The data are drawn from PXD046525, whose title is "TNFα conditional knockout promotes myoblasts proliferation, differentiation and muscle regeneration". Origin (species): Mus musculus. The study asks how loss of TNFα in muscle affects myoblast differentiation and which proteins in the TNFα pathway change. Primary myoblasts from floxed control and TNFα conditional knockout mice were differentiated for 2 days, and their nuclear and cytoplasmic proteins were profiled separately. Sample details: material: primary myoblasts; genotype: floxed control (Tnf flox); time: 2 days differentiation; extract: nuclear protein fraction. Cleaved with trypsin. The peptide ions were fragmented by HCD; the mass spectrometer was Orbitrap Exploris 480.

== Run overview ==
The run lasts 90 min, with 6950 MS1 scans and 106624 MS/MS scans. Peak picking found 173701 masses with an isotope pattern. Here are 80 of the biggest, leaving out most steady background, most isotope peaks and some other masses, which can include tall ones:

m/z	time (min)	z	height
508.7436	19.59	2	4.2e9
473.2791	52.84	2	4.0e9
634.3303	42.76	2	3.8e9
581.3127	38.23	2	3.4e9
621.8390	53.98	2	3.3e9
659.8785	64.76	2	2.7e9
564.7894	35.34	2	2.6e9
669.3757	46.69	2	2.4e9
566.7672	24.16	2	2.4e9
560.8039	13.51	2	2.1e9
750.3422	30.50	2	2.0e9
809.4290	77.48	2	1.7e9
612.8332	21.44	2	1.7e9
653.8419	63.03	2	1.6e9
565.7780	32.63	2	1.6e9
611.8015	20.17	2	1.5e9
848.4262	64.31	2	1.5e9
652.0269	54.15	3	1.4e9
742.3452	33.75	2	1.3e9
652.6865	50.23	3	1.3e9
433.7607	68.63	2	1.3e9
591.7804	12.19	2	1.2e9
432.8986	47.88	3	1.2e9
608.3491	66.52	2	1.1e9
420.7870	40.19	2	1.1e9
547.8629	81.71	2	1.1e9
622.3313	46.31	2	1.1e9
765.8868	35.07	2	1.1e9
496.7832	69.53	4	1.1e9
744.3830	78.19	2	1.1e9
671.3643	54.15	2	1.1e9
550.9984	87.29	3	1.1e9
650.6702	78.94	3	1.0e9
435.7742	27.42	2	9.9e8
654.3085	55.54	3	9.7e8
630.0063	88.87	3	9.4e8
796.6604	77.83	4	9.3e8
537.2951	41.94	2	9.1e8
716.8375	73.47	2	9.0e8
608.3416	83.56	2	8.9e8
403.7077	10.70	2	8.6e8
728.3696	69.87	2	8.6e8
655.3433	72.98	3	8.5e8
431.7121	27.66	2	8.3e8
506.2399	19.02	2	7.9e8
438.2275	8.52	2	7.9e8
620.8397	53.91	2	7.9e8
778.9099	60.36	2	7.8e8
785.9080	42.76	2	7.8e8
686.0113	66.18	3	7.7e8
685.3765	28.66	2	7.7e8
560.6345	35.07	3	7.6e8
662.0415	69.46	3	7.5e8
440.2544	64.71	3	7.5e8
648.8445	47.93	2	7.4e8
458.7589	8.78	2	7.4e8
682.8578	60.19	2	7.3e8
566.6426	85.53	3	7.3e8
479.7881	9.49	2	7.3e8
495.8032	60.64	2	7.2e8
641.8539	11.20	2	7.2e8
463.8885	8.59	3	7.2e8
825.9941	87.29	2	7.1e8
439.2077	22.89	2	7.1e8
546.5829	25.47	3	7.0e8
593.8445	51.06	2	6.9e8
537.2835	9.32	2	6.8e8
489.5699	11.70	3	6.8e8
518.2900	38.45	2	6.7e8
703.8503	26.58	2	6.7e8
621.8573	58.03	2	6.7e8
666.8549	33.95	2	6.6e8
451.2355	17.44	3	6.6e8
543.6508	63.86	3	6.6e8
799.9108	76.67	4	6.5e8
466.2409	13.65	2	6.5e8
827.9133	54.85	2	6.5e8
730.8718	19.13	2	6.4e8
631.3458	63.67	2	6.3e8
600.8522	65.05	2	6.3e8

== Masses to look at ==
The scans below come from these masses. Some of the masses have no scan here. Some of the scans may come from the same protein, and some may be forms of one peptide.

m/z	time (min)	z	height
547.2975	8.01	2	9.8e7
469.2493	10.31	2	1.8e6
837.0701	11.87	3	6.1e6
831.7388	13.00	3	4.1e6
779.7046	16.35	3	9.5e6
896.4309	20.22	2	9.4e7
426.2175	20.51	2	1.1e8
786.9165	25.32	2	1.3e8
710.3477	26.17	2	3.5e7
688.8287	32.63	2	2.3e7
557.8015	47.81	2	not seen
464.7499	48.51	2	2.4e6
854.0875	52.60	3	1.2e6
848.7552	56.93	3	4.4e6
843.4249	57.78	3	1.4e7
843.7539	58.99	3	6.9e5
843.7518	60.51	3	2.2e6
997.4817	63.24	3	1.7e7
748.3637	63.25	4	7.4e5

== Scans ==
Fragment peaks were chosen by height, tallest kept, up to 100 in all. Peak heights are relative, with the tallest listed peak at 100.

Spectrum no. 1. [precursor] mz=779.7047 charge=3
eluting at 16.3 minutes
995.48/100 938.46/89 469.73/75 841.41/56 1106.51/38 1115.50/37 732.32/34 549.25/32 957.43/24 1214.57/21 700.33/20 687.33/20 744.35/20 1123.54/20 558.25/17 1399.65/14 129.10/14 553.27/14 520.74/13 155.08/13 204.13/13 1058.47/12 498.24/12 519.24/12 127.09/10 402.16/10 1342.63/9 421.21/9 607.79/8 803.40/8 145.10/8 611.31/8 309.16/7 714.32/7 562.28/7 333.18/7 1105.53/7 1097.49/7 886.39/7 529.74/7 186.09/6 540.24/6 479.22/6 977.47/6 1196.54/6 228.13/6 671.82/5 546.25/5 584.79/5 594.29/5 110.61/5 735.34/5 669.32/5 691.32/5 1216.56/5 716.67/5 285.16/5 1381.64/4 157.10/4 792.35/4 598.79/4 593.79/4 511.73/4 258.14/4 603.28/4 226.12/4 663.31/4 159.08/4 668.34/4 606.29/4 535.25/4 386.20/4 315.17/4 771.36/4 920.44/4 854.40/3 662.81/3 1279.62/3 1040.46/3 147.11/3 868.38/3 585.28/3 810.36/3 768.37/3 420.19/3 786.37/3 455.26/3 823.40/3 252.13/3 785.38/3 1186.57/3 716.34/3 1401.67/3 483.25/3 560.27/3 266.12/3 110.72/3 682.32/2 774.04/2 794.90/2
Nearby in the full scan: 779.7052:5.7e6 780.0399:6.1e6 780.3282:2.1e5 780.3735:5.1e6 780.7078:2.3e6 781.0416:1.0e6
Plausible peptides: not identified

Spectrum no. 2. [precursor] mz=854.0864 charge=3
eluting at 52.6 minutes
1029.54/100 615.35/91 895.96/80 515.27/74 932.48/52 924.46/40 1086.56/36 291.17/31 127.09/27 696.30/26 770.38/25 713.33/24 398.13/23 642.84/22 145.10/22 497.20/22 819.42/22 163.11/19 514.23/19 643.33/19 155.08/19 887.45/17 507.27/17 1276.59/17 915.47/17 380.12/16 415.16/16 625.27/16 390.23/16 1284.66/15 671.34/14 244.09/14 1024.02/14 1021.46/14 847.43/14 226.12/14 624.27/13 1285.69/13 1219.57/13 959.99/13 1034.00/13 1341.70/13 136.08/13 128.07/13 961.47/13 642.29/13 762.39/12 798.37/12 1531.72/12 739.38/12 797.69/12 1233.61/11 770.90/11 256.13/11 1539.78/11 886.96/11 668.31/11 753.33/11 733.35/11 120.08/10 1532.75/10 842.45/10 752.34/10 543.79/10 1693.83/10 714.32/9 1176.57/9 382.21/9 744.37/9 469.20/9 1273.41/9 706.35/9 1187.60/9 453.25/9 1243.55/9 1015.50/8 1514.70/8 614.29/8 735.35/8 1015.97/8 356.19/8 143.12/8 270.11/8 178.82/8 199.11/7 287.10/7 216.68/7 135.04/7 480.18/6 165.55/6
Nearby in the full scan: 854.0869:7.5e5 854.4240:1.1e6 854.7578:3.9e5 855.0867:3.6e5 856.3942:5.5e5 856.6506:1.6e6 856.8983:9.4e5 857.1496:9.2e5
Plausible peptides: no confident match

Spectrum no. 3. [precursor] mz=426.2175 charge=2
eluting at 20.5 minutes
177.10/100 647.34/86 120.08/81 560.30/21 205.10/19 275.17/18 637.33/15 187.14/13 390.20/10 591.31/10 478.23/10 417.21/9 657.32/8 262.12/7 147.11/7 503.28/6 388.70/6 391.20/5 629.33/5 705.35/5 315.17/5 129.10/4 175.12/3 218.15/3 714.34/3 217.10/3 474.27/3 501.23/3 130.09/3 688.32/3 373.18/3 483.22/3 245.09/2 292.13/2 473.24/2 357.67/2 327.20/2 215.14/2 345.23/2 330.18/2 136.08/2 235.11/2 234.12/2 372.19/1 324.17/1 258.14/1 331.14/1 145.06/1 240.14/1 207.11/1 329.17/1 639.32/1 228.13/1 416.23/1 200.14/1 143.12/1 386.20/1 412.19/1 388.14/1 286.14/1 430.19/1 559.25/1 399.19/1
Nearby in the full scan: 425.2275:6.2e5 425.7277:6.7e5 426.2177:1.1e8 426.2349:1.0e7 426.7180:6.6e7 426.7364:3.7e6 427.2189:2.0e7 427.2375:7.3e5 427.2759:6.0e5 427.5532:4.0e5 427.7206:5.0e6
Plausible peptides: {"GFSGLDGAK": 0.99}
Peak labels: 147.11 y1 +K, 218.15 y2 +A, 275.17 y3 +G, 390.20 y4 +D, 503.28 y5 +L, 560.30 y6 +G, 647.34 y7 +S, 324.17 y7++, 205.10 b2 +GF, 292.13 b3 +S, 129.10 y1-H2O, 130.09 y1-NH3, 200.14 y2-H2O, 258.14 y3-NH3, 372.19 y4-H2O, 373.18 y4-NH3, 629.33 y7-H2O, 315.17 y7-H2O++, 388.70 y8-H2O++, 331.14 b4-H2O, 559.25 b6-H2O, 177.10 a2, 417.21 precursor-H2O++, 145.06 int SG, 207.11 int FS-CO, 217.10 int FS-H2O, 235.11 int FS, 286.14 int GLD, 120.08 F immonium

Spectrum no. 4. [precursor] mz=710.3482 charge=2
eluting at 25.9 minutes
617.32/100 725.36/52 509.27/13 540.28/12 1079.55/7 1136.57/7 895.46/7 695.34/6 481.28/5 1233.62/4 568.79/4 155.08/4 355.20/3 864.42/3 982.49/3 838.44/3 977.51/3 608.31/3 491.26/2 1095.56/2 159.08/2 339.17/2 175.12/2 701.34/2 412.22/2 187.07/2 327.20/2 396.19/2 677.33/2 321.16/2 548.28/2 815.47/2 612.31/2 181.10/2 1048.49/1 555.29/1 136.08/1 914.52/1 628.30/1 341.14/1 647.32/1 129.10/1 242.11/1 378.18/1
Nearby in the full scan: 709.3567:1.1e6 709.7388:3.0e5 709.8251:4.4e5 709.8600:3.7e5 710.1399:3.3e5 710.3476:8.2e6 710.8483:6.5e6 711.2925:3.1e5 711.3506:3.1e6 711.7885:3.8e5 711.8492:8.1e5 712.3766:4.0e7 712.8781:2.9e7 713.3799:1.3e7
Plausible peptides: {"GEPGPSGLP(ox)GPPGER": 0.70}
Peak labels: 175.12 y1 +R, 555.29 y5, 612.31 y6 +G, 725.36 y7 +P(ox), 838.44 y8 +L, 895.46 y9 +G, 982.49 y10 +S, 1079.55 y11 +P, 540.28 y11++, 1136.57 y12 +G, 568.79 y12++, 1233.62 y13 +P, 617.32 y13++, 187.07 b2 +GE, 341.14 b4 +PG, 695.34 b8, 608.31 y13-H2O++, 677.33 b8-H2O, 159.08 a2, 701.34 precursor-H2O++, 155.08 int PG, 242.11 int GPS, 339.17 int PGPS, 355.20 int PSGL, 396.19 int PGPSG, 509.27 int PGPSGL

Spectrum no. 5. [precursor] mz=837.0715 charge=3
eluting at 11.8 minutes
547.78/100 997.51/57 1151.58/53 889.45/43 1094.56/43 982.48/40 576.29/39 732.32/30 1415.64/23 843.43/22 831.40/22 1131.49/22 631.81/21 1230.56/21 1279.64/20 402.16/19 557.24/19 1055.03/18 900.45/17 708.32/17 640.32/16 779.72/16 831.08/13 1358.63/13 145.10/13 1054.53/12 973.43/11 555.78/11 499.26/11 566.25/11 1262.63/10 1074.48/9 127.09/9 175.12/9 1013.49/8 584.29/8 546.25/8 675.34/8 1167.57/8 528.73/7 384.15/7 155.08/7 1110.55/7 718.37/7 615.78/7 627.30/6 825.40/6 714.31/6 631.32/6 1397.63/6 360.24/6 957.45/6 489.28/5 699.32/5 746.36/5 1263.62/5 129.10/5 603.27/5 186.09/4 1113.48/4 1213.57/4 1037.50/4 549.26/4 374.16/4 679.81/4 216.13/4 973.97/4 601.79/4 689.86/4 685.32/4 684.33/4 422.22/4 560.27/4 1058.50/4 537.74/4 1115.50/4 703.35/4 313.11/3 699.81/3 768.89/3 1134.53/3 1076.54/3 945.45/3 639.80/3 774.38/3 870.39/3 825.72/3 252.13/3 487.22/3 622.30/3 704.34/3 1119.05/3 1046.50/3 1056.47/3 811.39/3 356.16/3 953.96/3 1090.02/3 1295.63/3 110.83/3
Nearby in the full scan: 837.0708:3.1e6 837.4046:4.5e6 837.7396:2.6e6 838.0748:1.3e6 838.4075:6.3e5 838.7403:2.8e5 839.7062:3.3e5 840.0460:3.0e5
Plausible peptides: not identified

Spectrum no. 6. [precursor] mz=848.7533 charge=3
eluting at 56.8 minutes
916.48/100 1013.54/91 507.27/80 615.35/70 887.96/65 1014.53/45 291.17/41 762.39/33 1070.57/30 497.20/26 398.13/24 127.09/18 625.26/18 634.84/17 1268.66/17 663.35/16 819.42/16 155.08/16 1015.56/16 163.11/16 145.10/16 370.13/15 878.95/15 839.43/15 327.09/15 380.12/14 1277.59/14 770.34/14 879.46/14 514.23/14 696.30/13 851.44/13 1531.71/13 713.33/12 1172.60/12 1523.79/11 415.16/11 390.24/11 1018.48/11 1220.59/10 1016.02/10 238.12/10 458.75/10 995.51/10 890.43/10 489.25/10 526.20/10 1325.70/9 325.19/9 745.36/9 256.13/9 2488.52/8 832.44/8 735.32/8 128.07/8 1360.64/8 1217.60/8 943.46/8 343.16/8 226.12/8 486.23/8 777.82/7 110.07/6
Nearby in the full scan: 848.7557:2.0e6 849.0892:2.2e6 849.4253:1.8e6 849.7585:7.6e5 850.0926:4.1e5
Plausible peptides: no reliable match

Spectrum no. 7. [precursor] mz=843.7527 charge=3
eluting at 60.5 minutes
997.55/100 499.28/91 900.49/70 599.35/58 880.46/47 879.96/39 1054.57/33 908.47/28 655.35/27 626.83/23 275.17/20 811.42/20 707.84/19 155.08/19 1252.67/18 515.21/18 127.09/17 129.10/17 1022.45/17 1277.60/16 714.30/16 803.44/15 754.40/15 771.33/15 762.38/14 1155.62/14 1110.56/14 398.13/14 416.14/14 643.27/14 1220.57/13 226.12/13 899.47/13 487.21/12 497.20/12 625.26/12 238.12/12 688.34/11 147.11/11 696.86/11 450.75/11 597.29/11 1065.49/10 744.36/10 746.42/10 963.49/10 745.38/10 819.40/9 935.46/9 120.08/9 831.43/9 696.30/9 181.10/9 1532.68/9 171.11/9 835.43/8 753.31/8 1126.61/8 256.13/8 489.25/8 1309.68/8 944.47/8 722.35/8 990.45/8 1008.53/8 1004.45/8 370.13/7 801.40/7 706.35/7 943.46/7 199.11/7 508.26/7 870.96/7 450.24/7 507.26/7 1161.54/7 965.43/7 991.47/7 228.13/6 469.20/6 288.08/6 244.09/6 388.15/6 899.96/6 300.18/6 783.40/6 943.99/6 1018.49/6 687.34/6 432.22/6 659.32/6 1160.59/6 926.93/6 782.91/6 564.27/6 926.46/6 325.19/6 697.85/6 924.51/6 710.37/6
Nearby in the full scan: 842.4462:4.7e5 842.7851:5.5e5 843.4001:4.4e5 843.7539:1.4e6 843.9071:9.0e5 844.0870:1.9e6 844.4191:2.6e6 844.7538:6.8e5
Plausible peptides: {"GN(deam)DGAVGAAGPPGPTGPTGPPGFPGAVGAK": 0.95}
Peak labels: 147.11 y1 +K, 275.17 y3 +GA, 599.35 y7, 300.18 y7++, 746.42 y8 +F, 803.44 y9 +G, 900.49 y10 +P, 450.75 y10++, 997.55 y11 +P, 499.28 y11++, 1054.57 y12 +G, 1155.62 y13 +T, 1252.67 y14 +P, 626.83 y14++, 1309.68 y15 +G, 655.35 y15++, 754.40 y17++ +PT, 782.91 y18++ +G, 831.43 y19++ +P, 879.96 y20++ +P, 908.47 y21++ +G, 943.99 y22++ +A, 288.08 b3 +GN(deam)D, 416.14 b5 +GA, 515.21 b6 +V, 643.27 b8 +GA, 714.30 b9 +A, 771.33 b10 +G, 965.43 b12 +PP, 1022.45 b13 +G, 1220.57 b15 +PT, 1532.68 b19, 129.10 y1-H2O, 696.86 y16-H2O++, 745.38 y17-H2O++, 870.96 y20-H2O++, 899.47 y21-H2O++, 899.96 y21-NH3++, 935.46 y22-NH3++, 398.13 b5-H2O, 497.20 b6-H2O, 625.26 b8-H2O, 696.30 b9-H2O, 753.31 b10-H2O, 1004.45 b13-H2O, 388.15 a5, 487.21 a6, 127.09 int GP-CO, 155.08 int GP, 171.11 int AV, 181.10 int PT-H2O, 199.11 int PT, 226.12 int AGP, 228.13 int GAV, 238.12 int GPT-H2O, 244.09 int DGA, 256.13 int GPT, 325.19 int PGAV, 450.24 int PPGPT, 507.26 int PPGPTG, 120.08 F immonium, 783.40 y18++ isotope, 880.46 y20++ isotope

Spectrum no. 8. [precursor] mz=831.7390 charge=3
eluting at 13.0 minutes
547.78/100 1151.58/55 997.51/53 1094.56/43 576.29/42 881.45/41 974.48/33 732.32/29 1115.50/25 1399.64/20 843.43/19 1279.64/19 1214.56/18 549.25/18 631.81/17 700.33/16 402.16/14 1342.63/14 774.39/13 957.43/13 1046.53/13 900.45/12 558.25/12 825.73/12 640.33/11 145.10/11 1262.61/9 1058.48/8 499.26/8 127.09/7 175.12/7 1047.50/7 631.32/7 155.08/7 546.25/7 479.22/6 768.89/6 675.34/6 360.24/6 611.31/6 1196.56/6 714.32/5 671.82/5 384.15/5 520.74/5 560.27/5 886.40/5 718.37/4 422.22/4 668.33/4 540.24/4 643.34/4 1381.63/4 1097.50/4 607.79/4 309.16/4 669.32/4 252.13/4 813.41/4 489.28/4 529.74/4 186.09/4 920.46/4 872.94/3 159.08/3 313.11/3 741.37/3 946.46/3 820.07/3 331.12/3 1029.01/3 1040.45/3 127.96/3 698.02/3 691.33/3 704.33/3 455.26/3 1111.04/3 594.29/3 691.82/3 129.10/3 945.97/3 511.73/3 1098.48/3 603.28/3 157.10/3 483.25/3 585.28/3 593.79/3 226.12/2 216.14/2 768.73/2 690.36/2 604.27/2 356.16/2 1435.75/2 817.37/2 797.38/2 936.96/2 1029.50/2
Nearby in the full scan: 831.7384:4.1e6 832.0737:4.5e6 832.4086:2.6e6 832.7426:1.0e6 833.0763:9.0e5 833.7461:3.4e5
Plausible peptides: unidentified

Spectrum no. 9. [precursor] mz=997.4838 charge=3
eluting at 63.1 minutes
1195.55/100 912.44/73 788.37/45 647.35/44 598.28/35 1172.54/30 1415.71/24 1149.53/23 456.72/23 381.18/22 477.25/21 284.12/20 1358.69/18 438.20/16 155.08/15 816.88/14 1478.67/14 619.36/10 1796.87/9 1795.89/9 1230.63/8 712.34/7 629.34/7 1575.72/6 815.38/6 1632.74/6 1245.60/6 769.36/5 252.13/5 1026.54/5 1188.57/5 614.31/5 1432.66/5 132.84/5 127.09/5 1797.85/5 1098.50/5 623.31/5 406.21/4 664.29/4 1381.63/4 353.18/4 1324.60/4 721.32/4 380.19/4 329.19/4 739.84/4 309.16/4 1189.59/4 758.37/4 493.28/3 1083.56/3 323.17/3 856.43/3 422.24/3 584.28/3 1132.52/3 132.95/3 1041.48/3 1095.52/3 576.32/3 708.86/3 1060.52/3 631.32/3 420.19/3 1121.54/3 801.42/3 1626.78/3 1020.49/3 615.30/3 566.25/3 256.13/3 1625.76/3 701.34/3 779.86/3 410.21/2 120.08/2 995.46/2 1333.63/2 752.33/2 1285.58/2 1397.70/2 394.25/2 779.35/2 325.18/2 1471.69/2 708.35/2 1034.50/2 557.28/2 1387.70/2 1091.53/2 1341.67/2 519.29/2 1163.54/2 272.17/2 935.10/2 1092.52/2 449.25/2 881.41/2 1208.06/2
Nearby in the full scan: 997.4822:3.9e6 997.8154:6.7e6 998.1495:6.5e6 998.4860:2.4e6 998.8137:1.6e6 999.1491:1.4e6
Plausible peptides: {"GLPGPPGAPGPQGFQGPPGEPGEPGGSGPMGPR": 0.99}
Peak labels: 272.17 y2 +PR, 329.19 y3 +G, 557.28 y5 +PM, 614.31 y6 +G, 701.34 y7 +S, 758.37 y8 +G, 815.38 y9 +G, 912.44 y10 +P, 456.72 y10++, 1041.48 y11 +E, 1098.50 y12 +G, 1195.55 y13 +P, 598.28 y13++, 1324.60 y14 +E, 1381.63 y15 +G, 1478.67 y16 +P, 739.84 y16++, 1575.72 y17 +P, 788.37 y17++, 1632.74 y18 +G, 816.88 y18++, 1095.52 y23++, 1172.54 y25++ +PG, 1208.06 y26++ +A, 1333.63 y29++ +PPG, 325.18 b4, 422.24 b5 +P, 519.29 b6 +P, 576.32 b7 +G, 647.35 b8 +A, 801.42 b10 +PG, 1026.54 b12 +PQ, 1083.56 b13 +G, 1230.63 b14 +F, 1358.69 b15 +Q, 1415.71 b16 +G, 1795.89 b20, 779.35 y17-H2O++, 779.86 y17-NH3++, 1163.54 y25-H2O++, 629.34 b8-H2O, 1341.67 b15-NH3, 1397.70 b16-H2O, 394.25 a5, 619.36 a8, 127.09 int PG-CO, 155.08 int PG, 252.13 int PGP, 284.12 int PGE, 309.16 int GPPG, 323.17 int PPGA, 380.19 int PGPQ, 381.18 int PPGE, 406.21 int PGPPG, 438.20 int PGEPG, 477.25 int PGPPGA, 584.28 int PGPQGF, 120.08 F immonium

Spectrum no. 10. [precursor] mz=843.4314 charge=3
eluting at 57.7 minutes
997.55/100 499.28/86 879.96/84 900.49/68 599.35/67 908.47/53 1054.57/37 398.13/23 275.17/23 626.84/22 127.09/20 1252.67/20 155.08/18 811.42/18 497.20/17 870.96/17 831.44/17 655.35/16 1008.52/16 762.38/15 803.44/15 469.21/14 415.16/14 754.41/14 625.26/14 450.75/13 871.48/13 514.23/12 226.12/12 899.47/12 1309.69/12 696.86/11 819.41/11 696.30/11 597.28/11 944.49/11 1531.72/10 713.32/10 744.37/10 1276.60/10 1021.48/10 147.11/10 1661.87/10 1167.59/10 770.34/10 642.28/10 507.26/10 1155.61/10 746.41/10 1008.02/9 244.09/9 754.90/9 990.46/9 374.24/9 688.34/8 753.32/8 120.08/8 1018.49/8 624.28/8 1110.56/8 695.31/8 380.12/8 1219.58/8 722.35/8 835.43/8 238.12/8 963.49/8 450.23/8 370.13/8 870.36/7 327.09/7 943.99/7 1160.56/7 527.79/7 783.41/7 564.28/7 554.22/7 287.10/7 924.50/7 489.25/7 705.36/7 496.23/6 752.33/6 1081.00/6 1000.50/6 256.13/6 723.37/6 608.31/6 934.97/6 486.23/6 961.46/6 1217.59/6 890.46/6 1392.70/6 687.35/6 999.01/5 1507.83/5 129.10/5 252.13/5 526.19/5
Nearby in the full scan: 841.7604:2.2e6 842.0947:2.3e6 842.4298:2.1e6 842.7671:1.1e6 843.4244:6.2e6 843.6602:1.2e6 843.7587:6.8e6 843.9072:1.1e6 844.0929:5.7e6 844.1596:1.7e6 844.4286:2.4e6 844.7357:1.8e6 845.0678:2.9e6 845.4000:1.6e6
Relative to scan 7, the neutral mass is about 0.96 Da lighter. Recurring here: that scan's y14++, y15, y15++, y17++, y19++, y20++, y21++ and y22++. Shifted by that mass: scan 7's b9 to 713.32, b13 to 1021.48, b15 to 1219.58, b19 to 1531.72.
Plausible peptides: {"GNDGAVGAAGPPGPTGPTGPPGFPGAVGAK": 0.90}
Peak labels: 147.11 y1 +K, 275.17 y3 +GA, 374.24 y4 +V, 599.35 y7 +PGA, 746.41 y8 +F, 803.44 y9 +G, 900.49 y10 +P, 450.75 y10++, 997.55 y11 +P, 499.28 y11++, 1054.57 y12 +G, 527.79 y12++, 1155.61 y13 +T, 1252.67 y14 +P, 626.84 y14++, 1309.69 y15 +G, 655.35 y15++, 754.41 y17++ +PT, 1661.87 y19 +PG, 831.44 y19++, 879.96 y20++ +P, 908.47 y21++ +G, 943.99 y22++ +A, 1008.02 y24++ +GA, 287.10 b3 +GND, 415.16 b5 +GA, 514.23 b6 +V, 642.28 b8 +GA, 713.32 b9 +A, 770.34 b10 +G, 1021.48 b13 +PPG, 1219.58 b15 +PT, 1276.60 b16 +G, 1531.72 b19 +PTG, 129.10 y1-H2O, 870.96 y20-H2O++, 899.47 y21-H2O++, 999.01 y24-H2O++, 327.09 b4-NH3, 398.13 b5-NH3, 497.20 b6-NH3, 554.22 b7-NH3, 624.28 b8-H2O, 625.26 b8-NH3, 695.31 b9-H2O, 696.30 b9-NH3, 752.33 b10-H2O, 753.32 b10-NH3, 486.23 a6, 127.09 int GP-CO, 155.08 int GP, 226.12 int AGP, 238.12 int GPT-H2O, 244.09 int DGA, 252.13 int GPP, 256.13 int GPT, 450.23 int PPGPT, 507.26 int PPGPTG, 120.08 F immonium, 944.49 y22++ isotope, 1008.52 y24++ isotope
Probable second peptide in the scan: LEHEVNIQFPDKDDGNQPQDQITITGYEK/4 at m/z 843.66, with 597.28 y5, 722.35 b6, 811.42 y7, 835.43 b7, 924.50 y8, 963.49 b8, 1110.56 b9, 1167.59 y10, 1392.70 y12

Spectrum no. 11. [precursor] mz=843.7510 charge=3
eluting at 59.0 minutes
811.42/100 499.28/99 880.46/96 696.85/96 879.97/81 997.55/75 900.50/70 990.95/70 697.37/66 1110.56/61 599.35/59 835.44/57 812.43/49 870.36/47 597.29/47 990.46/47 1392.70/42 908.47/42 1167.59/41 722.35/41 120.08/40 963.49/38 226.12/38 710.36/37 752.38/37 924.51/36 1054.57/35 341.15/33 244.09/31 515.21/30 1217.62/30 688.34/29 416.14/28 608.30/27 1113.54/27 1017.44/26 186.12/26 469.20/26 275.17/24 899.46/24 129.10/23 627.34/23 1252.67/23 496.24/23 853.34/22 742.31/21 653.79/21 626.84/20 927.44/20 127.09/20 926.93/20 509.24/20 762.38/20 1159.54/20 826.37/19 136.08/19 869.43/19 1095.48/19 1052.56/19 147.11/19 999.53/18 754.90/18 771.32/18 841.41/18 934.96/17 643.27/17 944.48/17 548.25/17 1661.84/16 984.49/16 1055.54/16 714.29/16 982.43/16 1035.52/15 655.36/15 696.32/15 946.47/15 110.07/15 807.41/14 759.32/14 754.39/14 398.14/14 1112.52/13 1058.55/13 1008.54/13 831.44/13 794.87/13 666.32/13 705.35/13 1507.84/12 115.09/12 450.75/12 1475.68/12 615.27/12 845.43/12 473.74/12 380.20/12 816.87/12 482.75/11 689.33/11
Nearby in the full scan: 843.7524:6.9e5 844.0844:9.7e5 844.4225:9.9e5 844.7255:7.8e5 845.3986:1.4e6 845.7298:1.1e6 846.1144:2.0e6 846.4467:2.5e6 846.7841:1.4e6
Same precursor as scan 7, but 2 min earlier. Recurring here: scan 7's y12, y14, y14++, y15++, y17++, y19++, y20++ and y21++.
Plausible peptides: {"GN(deam)DGAVGAAGPPGPTGPTGPPGFPGAVGAK": 0.95}
Peak labels: 147.11 y1 +K, 275.17 y3 +GA, 599.35 y7, 900.50 y10 +PGF, 450.75 y10++, 997.55 y11 +P, 499.28 y11++, 1054.57 y12 +G, 1252.67 y14 +PT, 626.84 y14++, 655.36 y15++ +G, 754.39 y17++ +PT, 1661.84 y19 +PG, 831.44 y19++, 879.97 y20++ +P, 908.47 y21++ +G, 416.14 b5, 515.21 b6 +V, 643.27 b8 +GA, 714.29 b9 +A, 771.32 b10 +G, 1475.68 b18, 129.10 y1-H2O, 1392.70 y16-H2O, 696.85 y16-H2O++, 697.37 y16-NH3++, 899.46 y21-H2O++, 398.14 b5-H2O, 226.12 int AGP, 244.09 int DGA, 120.08 F immonium, 627.34 y14++ isotope, 880.46 y20++ isotope

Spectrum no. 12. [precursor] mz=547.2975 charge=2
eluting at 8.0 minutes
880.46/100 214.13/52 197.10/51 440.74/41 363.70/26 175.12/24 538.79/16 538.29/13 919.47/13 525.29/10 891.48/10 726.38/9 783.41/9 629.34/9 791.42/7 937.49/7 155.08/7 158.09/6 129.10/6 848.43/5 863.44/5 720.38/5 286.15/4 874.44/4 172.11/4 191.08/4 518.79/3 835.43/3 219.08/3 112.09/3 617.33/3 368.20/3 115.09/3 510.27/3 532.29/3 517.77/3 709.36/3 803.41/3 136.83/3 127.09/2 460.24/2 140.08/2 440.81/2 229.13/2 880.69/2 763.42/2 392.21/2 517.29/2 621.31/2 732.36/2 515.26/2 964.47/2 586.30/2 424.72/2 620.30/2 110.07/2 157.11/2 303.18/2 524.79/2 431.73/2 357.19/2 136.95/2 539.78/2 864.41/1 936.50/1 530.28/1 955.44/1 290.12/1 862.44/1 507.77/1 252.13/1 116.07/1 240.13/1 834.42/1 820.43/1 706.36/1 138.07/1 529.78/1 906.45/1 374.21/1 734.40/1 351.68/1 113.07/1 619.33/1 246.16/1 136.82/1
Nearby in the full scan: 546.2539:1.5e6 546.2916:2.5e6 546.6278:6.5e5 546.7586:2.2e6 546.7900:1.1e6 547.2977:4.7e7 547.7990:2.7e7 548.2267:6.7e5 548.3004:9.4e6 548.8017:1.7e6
Plausible peptides: {"GRPGPPGTAGAR": 0.99}
Peak labels: 175.12 y1 +R, 246.16 y2 +A, 303.18 y3 +G, 374.21 y4 +A, 532.29 y6 +GT, 629.34 y7 +P, 726.38 y8 +P, 363.70 y8++, 783.41 y9 +G, 392.21 y9++, 880.46 y10 +P, 440.74 y10++, 518.79 y11++ +R, 214.13 b2 +GR, 368.20 b4 +PG, 619.33 b7 +PPG, 720.38 b8 +T, 791.42 b9 +A, 848.43 b10 +G, 424.72 b10++, 919.47 b11 +A, 460.24 b11++, 157.11 y1-H2O, 158.09 y1-NH3, 229.13 y2-NH3, 286.15 y3-NH3, 357.19 y4-NH3, 515.26 y6-NH3, 709.36 y8-NH3, 863.44 y10-NH3, 431.73 y10-H2O++, 510.27 y11-NH3++, 197.10 b2-NH3, 351.68 b8-H2O++, 763.42 a9, 891.48 a11, 538.29 precursor-H2O++, 127.09 int PG-CO, 155.08 int PG, 252.13 int PGP, 112.09 R-NH3 immonium

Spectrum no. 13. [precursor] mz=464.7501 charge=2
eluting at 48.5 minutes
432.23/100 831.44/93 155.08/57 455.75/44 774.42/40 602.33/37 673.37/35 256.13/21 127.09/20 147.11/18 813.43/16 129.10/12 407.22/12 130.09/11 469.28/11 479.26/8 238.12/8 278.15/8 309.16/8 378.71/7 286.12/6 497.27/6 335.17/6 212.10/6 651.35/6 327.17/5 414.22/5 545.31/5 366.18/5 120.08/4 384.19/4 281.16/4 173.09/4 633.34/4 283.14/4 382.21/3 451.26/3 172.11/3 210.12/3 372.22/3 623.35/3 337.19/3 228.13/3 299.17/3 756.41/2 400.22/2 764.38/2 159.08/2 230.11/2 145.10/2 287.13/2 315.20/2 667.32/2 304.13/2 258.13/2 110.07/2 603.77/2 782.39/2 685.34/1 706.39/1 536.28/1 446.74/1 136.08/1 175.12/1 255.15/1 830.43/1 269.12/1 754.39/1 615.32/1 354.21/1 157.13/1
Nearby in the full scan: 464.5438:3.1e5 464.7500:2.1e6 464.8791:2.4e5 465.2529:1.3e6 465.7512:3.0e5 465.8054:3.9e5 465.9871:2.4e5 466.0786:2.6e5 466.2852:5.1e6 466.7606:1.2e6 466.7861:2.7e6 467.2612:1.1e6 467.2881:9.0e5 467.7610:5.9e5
Plausible peptides: {"PGTAGLPGMK": 0.99}
Peak labels: 147.11 y1 +K, 278.15 y2 +M, 335.17 y3 +G, 432.23 y4 +P, 545.31 y5 +L, 602.33 y6 +G, 673.37 y7 +A, 337.19 y7++, 774.42 y8 +T, 831.44 y9 +G, 155.08 b2 +PG, 256.13 b3 +T, 327.17 b4 +A, 384.19 b5 +G, 497.27 b6 +L, 651.35 b8 +PG, 782.39 b9 +M, 129.10 y1-H2O, 130.09 y1-NH3, 414.22 y4-H2O, 756.41 y8-H2O, 378.71 y8-H2O++, 813.43 y9-H2O, 407.22 y9-H2O++, 238.12 b3-H2O, 309.16 b4-H2O, 366.18 b5-H2O, 479.26 b6-H2O, 633.34 b8-H2O, 764.38 b9-H2O, 127.09 a2, 228.13 a3, 299.17 a4, 469.28 a6, 623.35 a8, 754.39 a9, 455.75 precursor-H2O++, 145.10 int TA-CO, 159.08 int GT, 173.09 int TA, 212.10 int GTA-H2O, 230.11 int GTA, 286.12 int PGM, 287.13 int GTAG

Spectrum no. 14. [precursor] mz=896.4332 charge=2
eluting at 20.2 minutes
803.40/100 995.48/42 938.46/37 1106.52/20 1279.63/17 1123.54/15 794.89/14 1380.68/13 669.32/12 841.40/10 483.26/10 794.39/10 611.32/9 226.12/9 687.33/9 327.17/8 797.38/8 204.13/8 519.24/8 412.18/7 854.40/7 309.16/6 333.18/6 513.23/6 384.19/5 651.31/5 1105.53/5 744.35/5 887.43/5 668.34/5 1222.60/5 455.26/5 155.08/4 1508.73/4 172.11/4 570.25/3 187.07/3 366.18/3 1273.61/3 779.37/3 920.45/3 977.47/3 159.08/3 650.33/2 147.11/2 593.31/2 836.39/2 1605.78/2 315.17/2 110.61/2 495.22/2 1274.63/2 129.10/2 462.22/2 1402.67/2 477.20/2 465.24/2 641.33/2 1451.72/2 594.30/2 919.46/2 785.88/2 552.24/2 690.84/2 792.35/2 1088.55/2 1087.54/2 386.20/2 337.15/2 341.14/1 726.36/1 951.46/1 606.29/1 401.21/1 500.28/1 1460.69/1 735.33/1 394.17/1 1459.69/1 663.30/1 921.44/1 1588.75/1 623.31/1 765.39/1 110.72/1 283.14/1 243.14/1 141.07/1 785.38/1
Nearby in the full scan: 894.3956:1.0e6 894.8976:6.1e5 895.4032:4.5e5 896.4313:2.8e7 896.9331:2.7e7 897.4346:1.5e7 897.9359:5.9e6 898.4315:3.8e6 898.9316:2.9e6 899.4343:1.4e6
Plausible peptides: {"GEPGATGVQGPPGPAGEEGK": 0.99}
Peak labels: 147.11 y1 +K, 204.13 y2 +G, 333.18 y3 +E, 462.22 y4 +E, 519.24 y5 +G, 687.33 y7 +PA, 744.35 y8 +G, 841.40 y9 +P, 938.46 y10 +P, 995.48 y11 +G, 1123.54 y12 +Q, 1222.60 y13 +V, 1279.63 y14 +G, 1380.68 y15 +T, 690.84 y15++, 1451.72 y16 +A, 726.36 y16++, 1508.73 y17 +G, 1605.78 y18 +P, 803.40 y18++, 187.07 b2 +GE, 341.14 b4 +PG, 412.18 b5 +A, 513.23 b6 +T, 570.25 b7 +G, 669.32 b8 +V, 797.38 b9 +Q, 854.40 b10 +G, 951.46 b11 +P, 1105.53 b13 +PG, 1273.61 b15 +PA, 1459.69 b17 +GE, 129.10 y1-H2O, 315.17 y3-H2O, 920.45 y10-H2O, 921.44 y10-NH3, 977.47 y11-H2O, 1106.52 y12-NH3, 794.39 y18-H2O++, 794.89 y18-NH3++, 394.17 b5-H2O, 495.22 b6-H2O, 552.24 b7-H2O, 651.31 b8-H2O, 779.37 b9-H2O, 836.39 b10-H2O, 159.08 a2, 384.19 a5, 641.33 a8, 887.43 precursor-H2O++, 155.08 int PG, 226.12 int PGA, 283.14 int QGP, 309.16 int GPPG, 327.17 int PGAT, 386.20 int TGVQ, 483.26 int PGATGV, 1460.69 b17 isotope

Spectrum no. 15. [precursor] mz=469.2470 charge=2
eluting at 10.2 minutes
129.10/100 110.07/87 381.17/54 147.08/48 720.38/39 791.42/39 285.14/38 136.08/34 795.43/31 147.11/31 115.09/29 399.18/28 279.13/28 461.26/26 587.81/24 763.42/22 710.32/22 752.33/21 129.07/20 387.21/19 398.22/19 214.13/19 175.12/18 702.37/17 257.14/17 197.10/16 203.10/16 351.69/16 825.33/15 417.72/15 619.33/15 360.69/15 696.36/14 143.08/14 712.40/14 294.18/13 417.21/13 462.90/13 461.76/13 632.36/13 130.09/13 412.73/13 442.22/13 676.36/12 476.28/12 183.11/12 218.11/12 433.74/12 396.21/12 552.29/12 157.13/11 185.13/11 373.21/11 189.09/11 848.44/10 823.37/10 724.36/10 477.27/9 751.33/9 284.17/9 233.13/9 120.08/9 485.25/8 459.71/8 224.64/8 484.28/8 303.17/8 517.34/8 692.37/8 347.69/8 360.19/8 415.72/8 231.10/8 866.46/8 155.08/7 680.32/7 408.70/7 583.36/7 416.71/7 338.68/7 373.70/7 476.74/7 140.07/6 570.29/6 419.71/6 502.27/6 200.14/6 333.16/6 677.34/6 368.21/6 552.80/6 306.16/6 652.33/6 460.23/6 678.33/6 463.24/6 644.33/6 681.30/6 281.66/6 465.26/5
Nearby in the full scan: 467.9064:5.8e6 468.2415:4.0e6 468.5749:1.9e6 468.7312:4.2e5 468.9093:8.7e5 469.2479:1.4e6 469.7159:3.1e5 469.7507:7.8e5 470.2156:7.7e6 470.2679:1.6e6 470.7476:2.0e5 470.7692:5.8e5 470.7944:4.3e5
Relative to scan 12, the neutral mass is about 156.10 Da lighter. Recurring here: scan 12's b2, b4, b7, b8, b9 and b10. Moved by the same mass: scan 12's y3 to 147.08 (y2 here), y4 to 218.11 (y3 here), y8 to 570.29 (y7 here), y10 to 724.36 (y9 here).
Plausible peptides: {"GRPGPPGTAGA": 0.99}
Peak labels: 147.08 y2 +GA, 218.11 y3 +A, 570.29 y7, 724.36 y9 +PG, 214.13 b2 +GR, 368.21 b4 +PG, 465.26 b5 +P, 233.13 b5++, 281.66 b6++ +P, 619.33 b7 +G, 720.38 b8 +T, 360.69 b8++, 791.42 b9 +A, 396.21 b9++, 848.44 b10 +G, 129.07 y2-H2O, 197.10 b2-NH3, 702.37 b8-H2O, 351.69 b8-H2O++, 387.21 b9-H2O++, 415.72 b10-H2O++, 763.42 a9

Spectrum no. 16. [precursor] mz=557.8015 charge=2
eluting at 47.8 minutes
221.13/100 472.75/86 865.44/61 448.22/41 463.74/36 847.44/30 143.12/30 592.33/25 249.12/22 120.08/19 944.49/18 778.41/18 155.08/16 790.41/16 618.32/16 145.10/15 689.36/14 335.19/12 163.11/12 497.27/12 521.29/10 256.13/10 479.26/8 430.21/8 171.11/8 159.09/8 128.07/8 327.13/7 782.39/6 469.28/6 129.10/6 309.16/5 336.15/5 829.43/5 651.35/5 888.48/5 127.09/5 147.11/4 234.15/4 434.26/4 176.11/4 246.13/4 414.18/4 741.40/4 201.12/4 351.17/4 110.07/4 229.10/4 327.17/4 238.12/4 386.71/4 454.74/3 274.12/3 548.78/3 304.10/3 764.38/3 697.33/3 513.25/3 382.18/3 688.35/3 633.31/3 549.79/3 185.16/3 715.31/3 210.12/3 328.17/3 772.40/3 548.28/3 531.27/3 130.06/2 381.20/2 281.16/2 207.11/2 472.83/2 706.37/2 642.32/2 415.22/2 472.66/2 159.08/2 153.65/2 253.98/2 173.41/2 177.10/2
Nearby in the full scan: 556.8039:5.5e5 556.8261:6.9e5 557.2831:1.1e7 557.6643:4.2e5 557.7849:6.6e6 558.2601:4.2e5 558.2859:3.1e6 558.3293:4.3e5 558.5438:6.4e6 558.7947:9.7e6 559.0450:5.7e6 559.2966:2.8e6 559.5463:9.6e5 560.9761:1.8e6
Plausible peptides: {"GLPGTAGLPGM(ox)K": 0.99}
Peak labels: 147.11 y1 +K, 351.17 y3 +GM(ox), 448.22 y4 +P, 618.32 y6 +GL, 689.36 y7 +A, 790.41 y8 +T, 847.44 y9 +G, 944.49 y10 +P, 472.75 y10++, 171.11 b2 +GL, 497.27 b6, 129.10 y1-H2O, 430.21 y4-H2O, 772.40 y8-H2O, 386.71 y8-H2O++, 829.43 y9-H2O, 415.22 y9-H2O++, 463.74 y10-H2O++, 479.26 b6-H2O, 143.12 a2, 469.28 a6, 238.12 int PGT-H2O, 256.13 int PGT
Probable second peptide in the scan: TFSWASVTSK/2 at m/z 557.28, with 234.15 y2, 249.12 b2, 335.19 y3, 336.15 b3, 434.26 y4, 521.29 y5, 592.33 y6, 778.41 y7, 865.44 y8

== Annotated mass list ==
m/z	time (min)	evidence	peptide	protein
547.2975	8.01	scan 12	GRPGPPGTAGAR	Col1a1
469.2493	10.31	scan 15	GRPGPPGTAGA	Col1a1
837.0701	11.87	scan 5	unassigned	-
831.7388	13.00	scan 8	unassigned	-
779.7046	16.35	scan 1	unassigned	-
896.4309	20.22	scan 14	GEPGATGVQGPPGPAGEEGK	Col1a1
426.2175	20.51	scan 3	GFSGLDGAK	Col1a1
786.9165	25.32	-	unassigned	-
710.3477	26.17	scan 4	GEPGPSGLP(ox)GPPGER (uncertain)	Col1a1, if the peptide is right
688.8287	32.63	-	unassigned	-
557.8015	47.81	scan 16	GLPGTAGLPGM(ox)K	Col1a1
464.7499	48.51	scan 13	PGTAGLPGMK	Col1a1
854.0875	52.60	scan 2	unassigned	-
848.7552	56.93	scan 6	unassigned	-
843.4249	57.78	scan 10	GNDGAVGAAGPPGPTGPTGPPGFPGAVGAK	Col1a1
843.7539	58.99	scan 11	GN(deam)DGAVGAAGPPGPTGPTGPPGFPGAVGAK	Col1a1
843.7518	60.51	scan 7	GN(deam)DGAVGAAGPPGPTGPTGPPGFPGAVGAK	Col1a1
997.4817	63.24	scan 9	GLPGPPGAPGPQGFQGPPGEPGEPGGSGPMGPR	Col1a1
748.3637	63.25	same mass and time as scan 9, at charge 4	GLPGPPGAPGPQGFQGPPGEPGEPGGSGPMGPR	Col1a1

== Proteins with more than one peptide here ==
- Scans 3, 7, 9, 10, 11, 12, 13, 14, 15 and 16: 8 peptides of Collagen alpha-1(I) chain (Col1a1, P11087). These scans cover residues 177-209, 243-254, 258-266, 300-341 and 438-457 of its 1453 residues. Scan 4 may belong here too.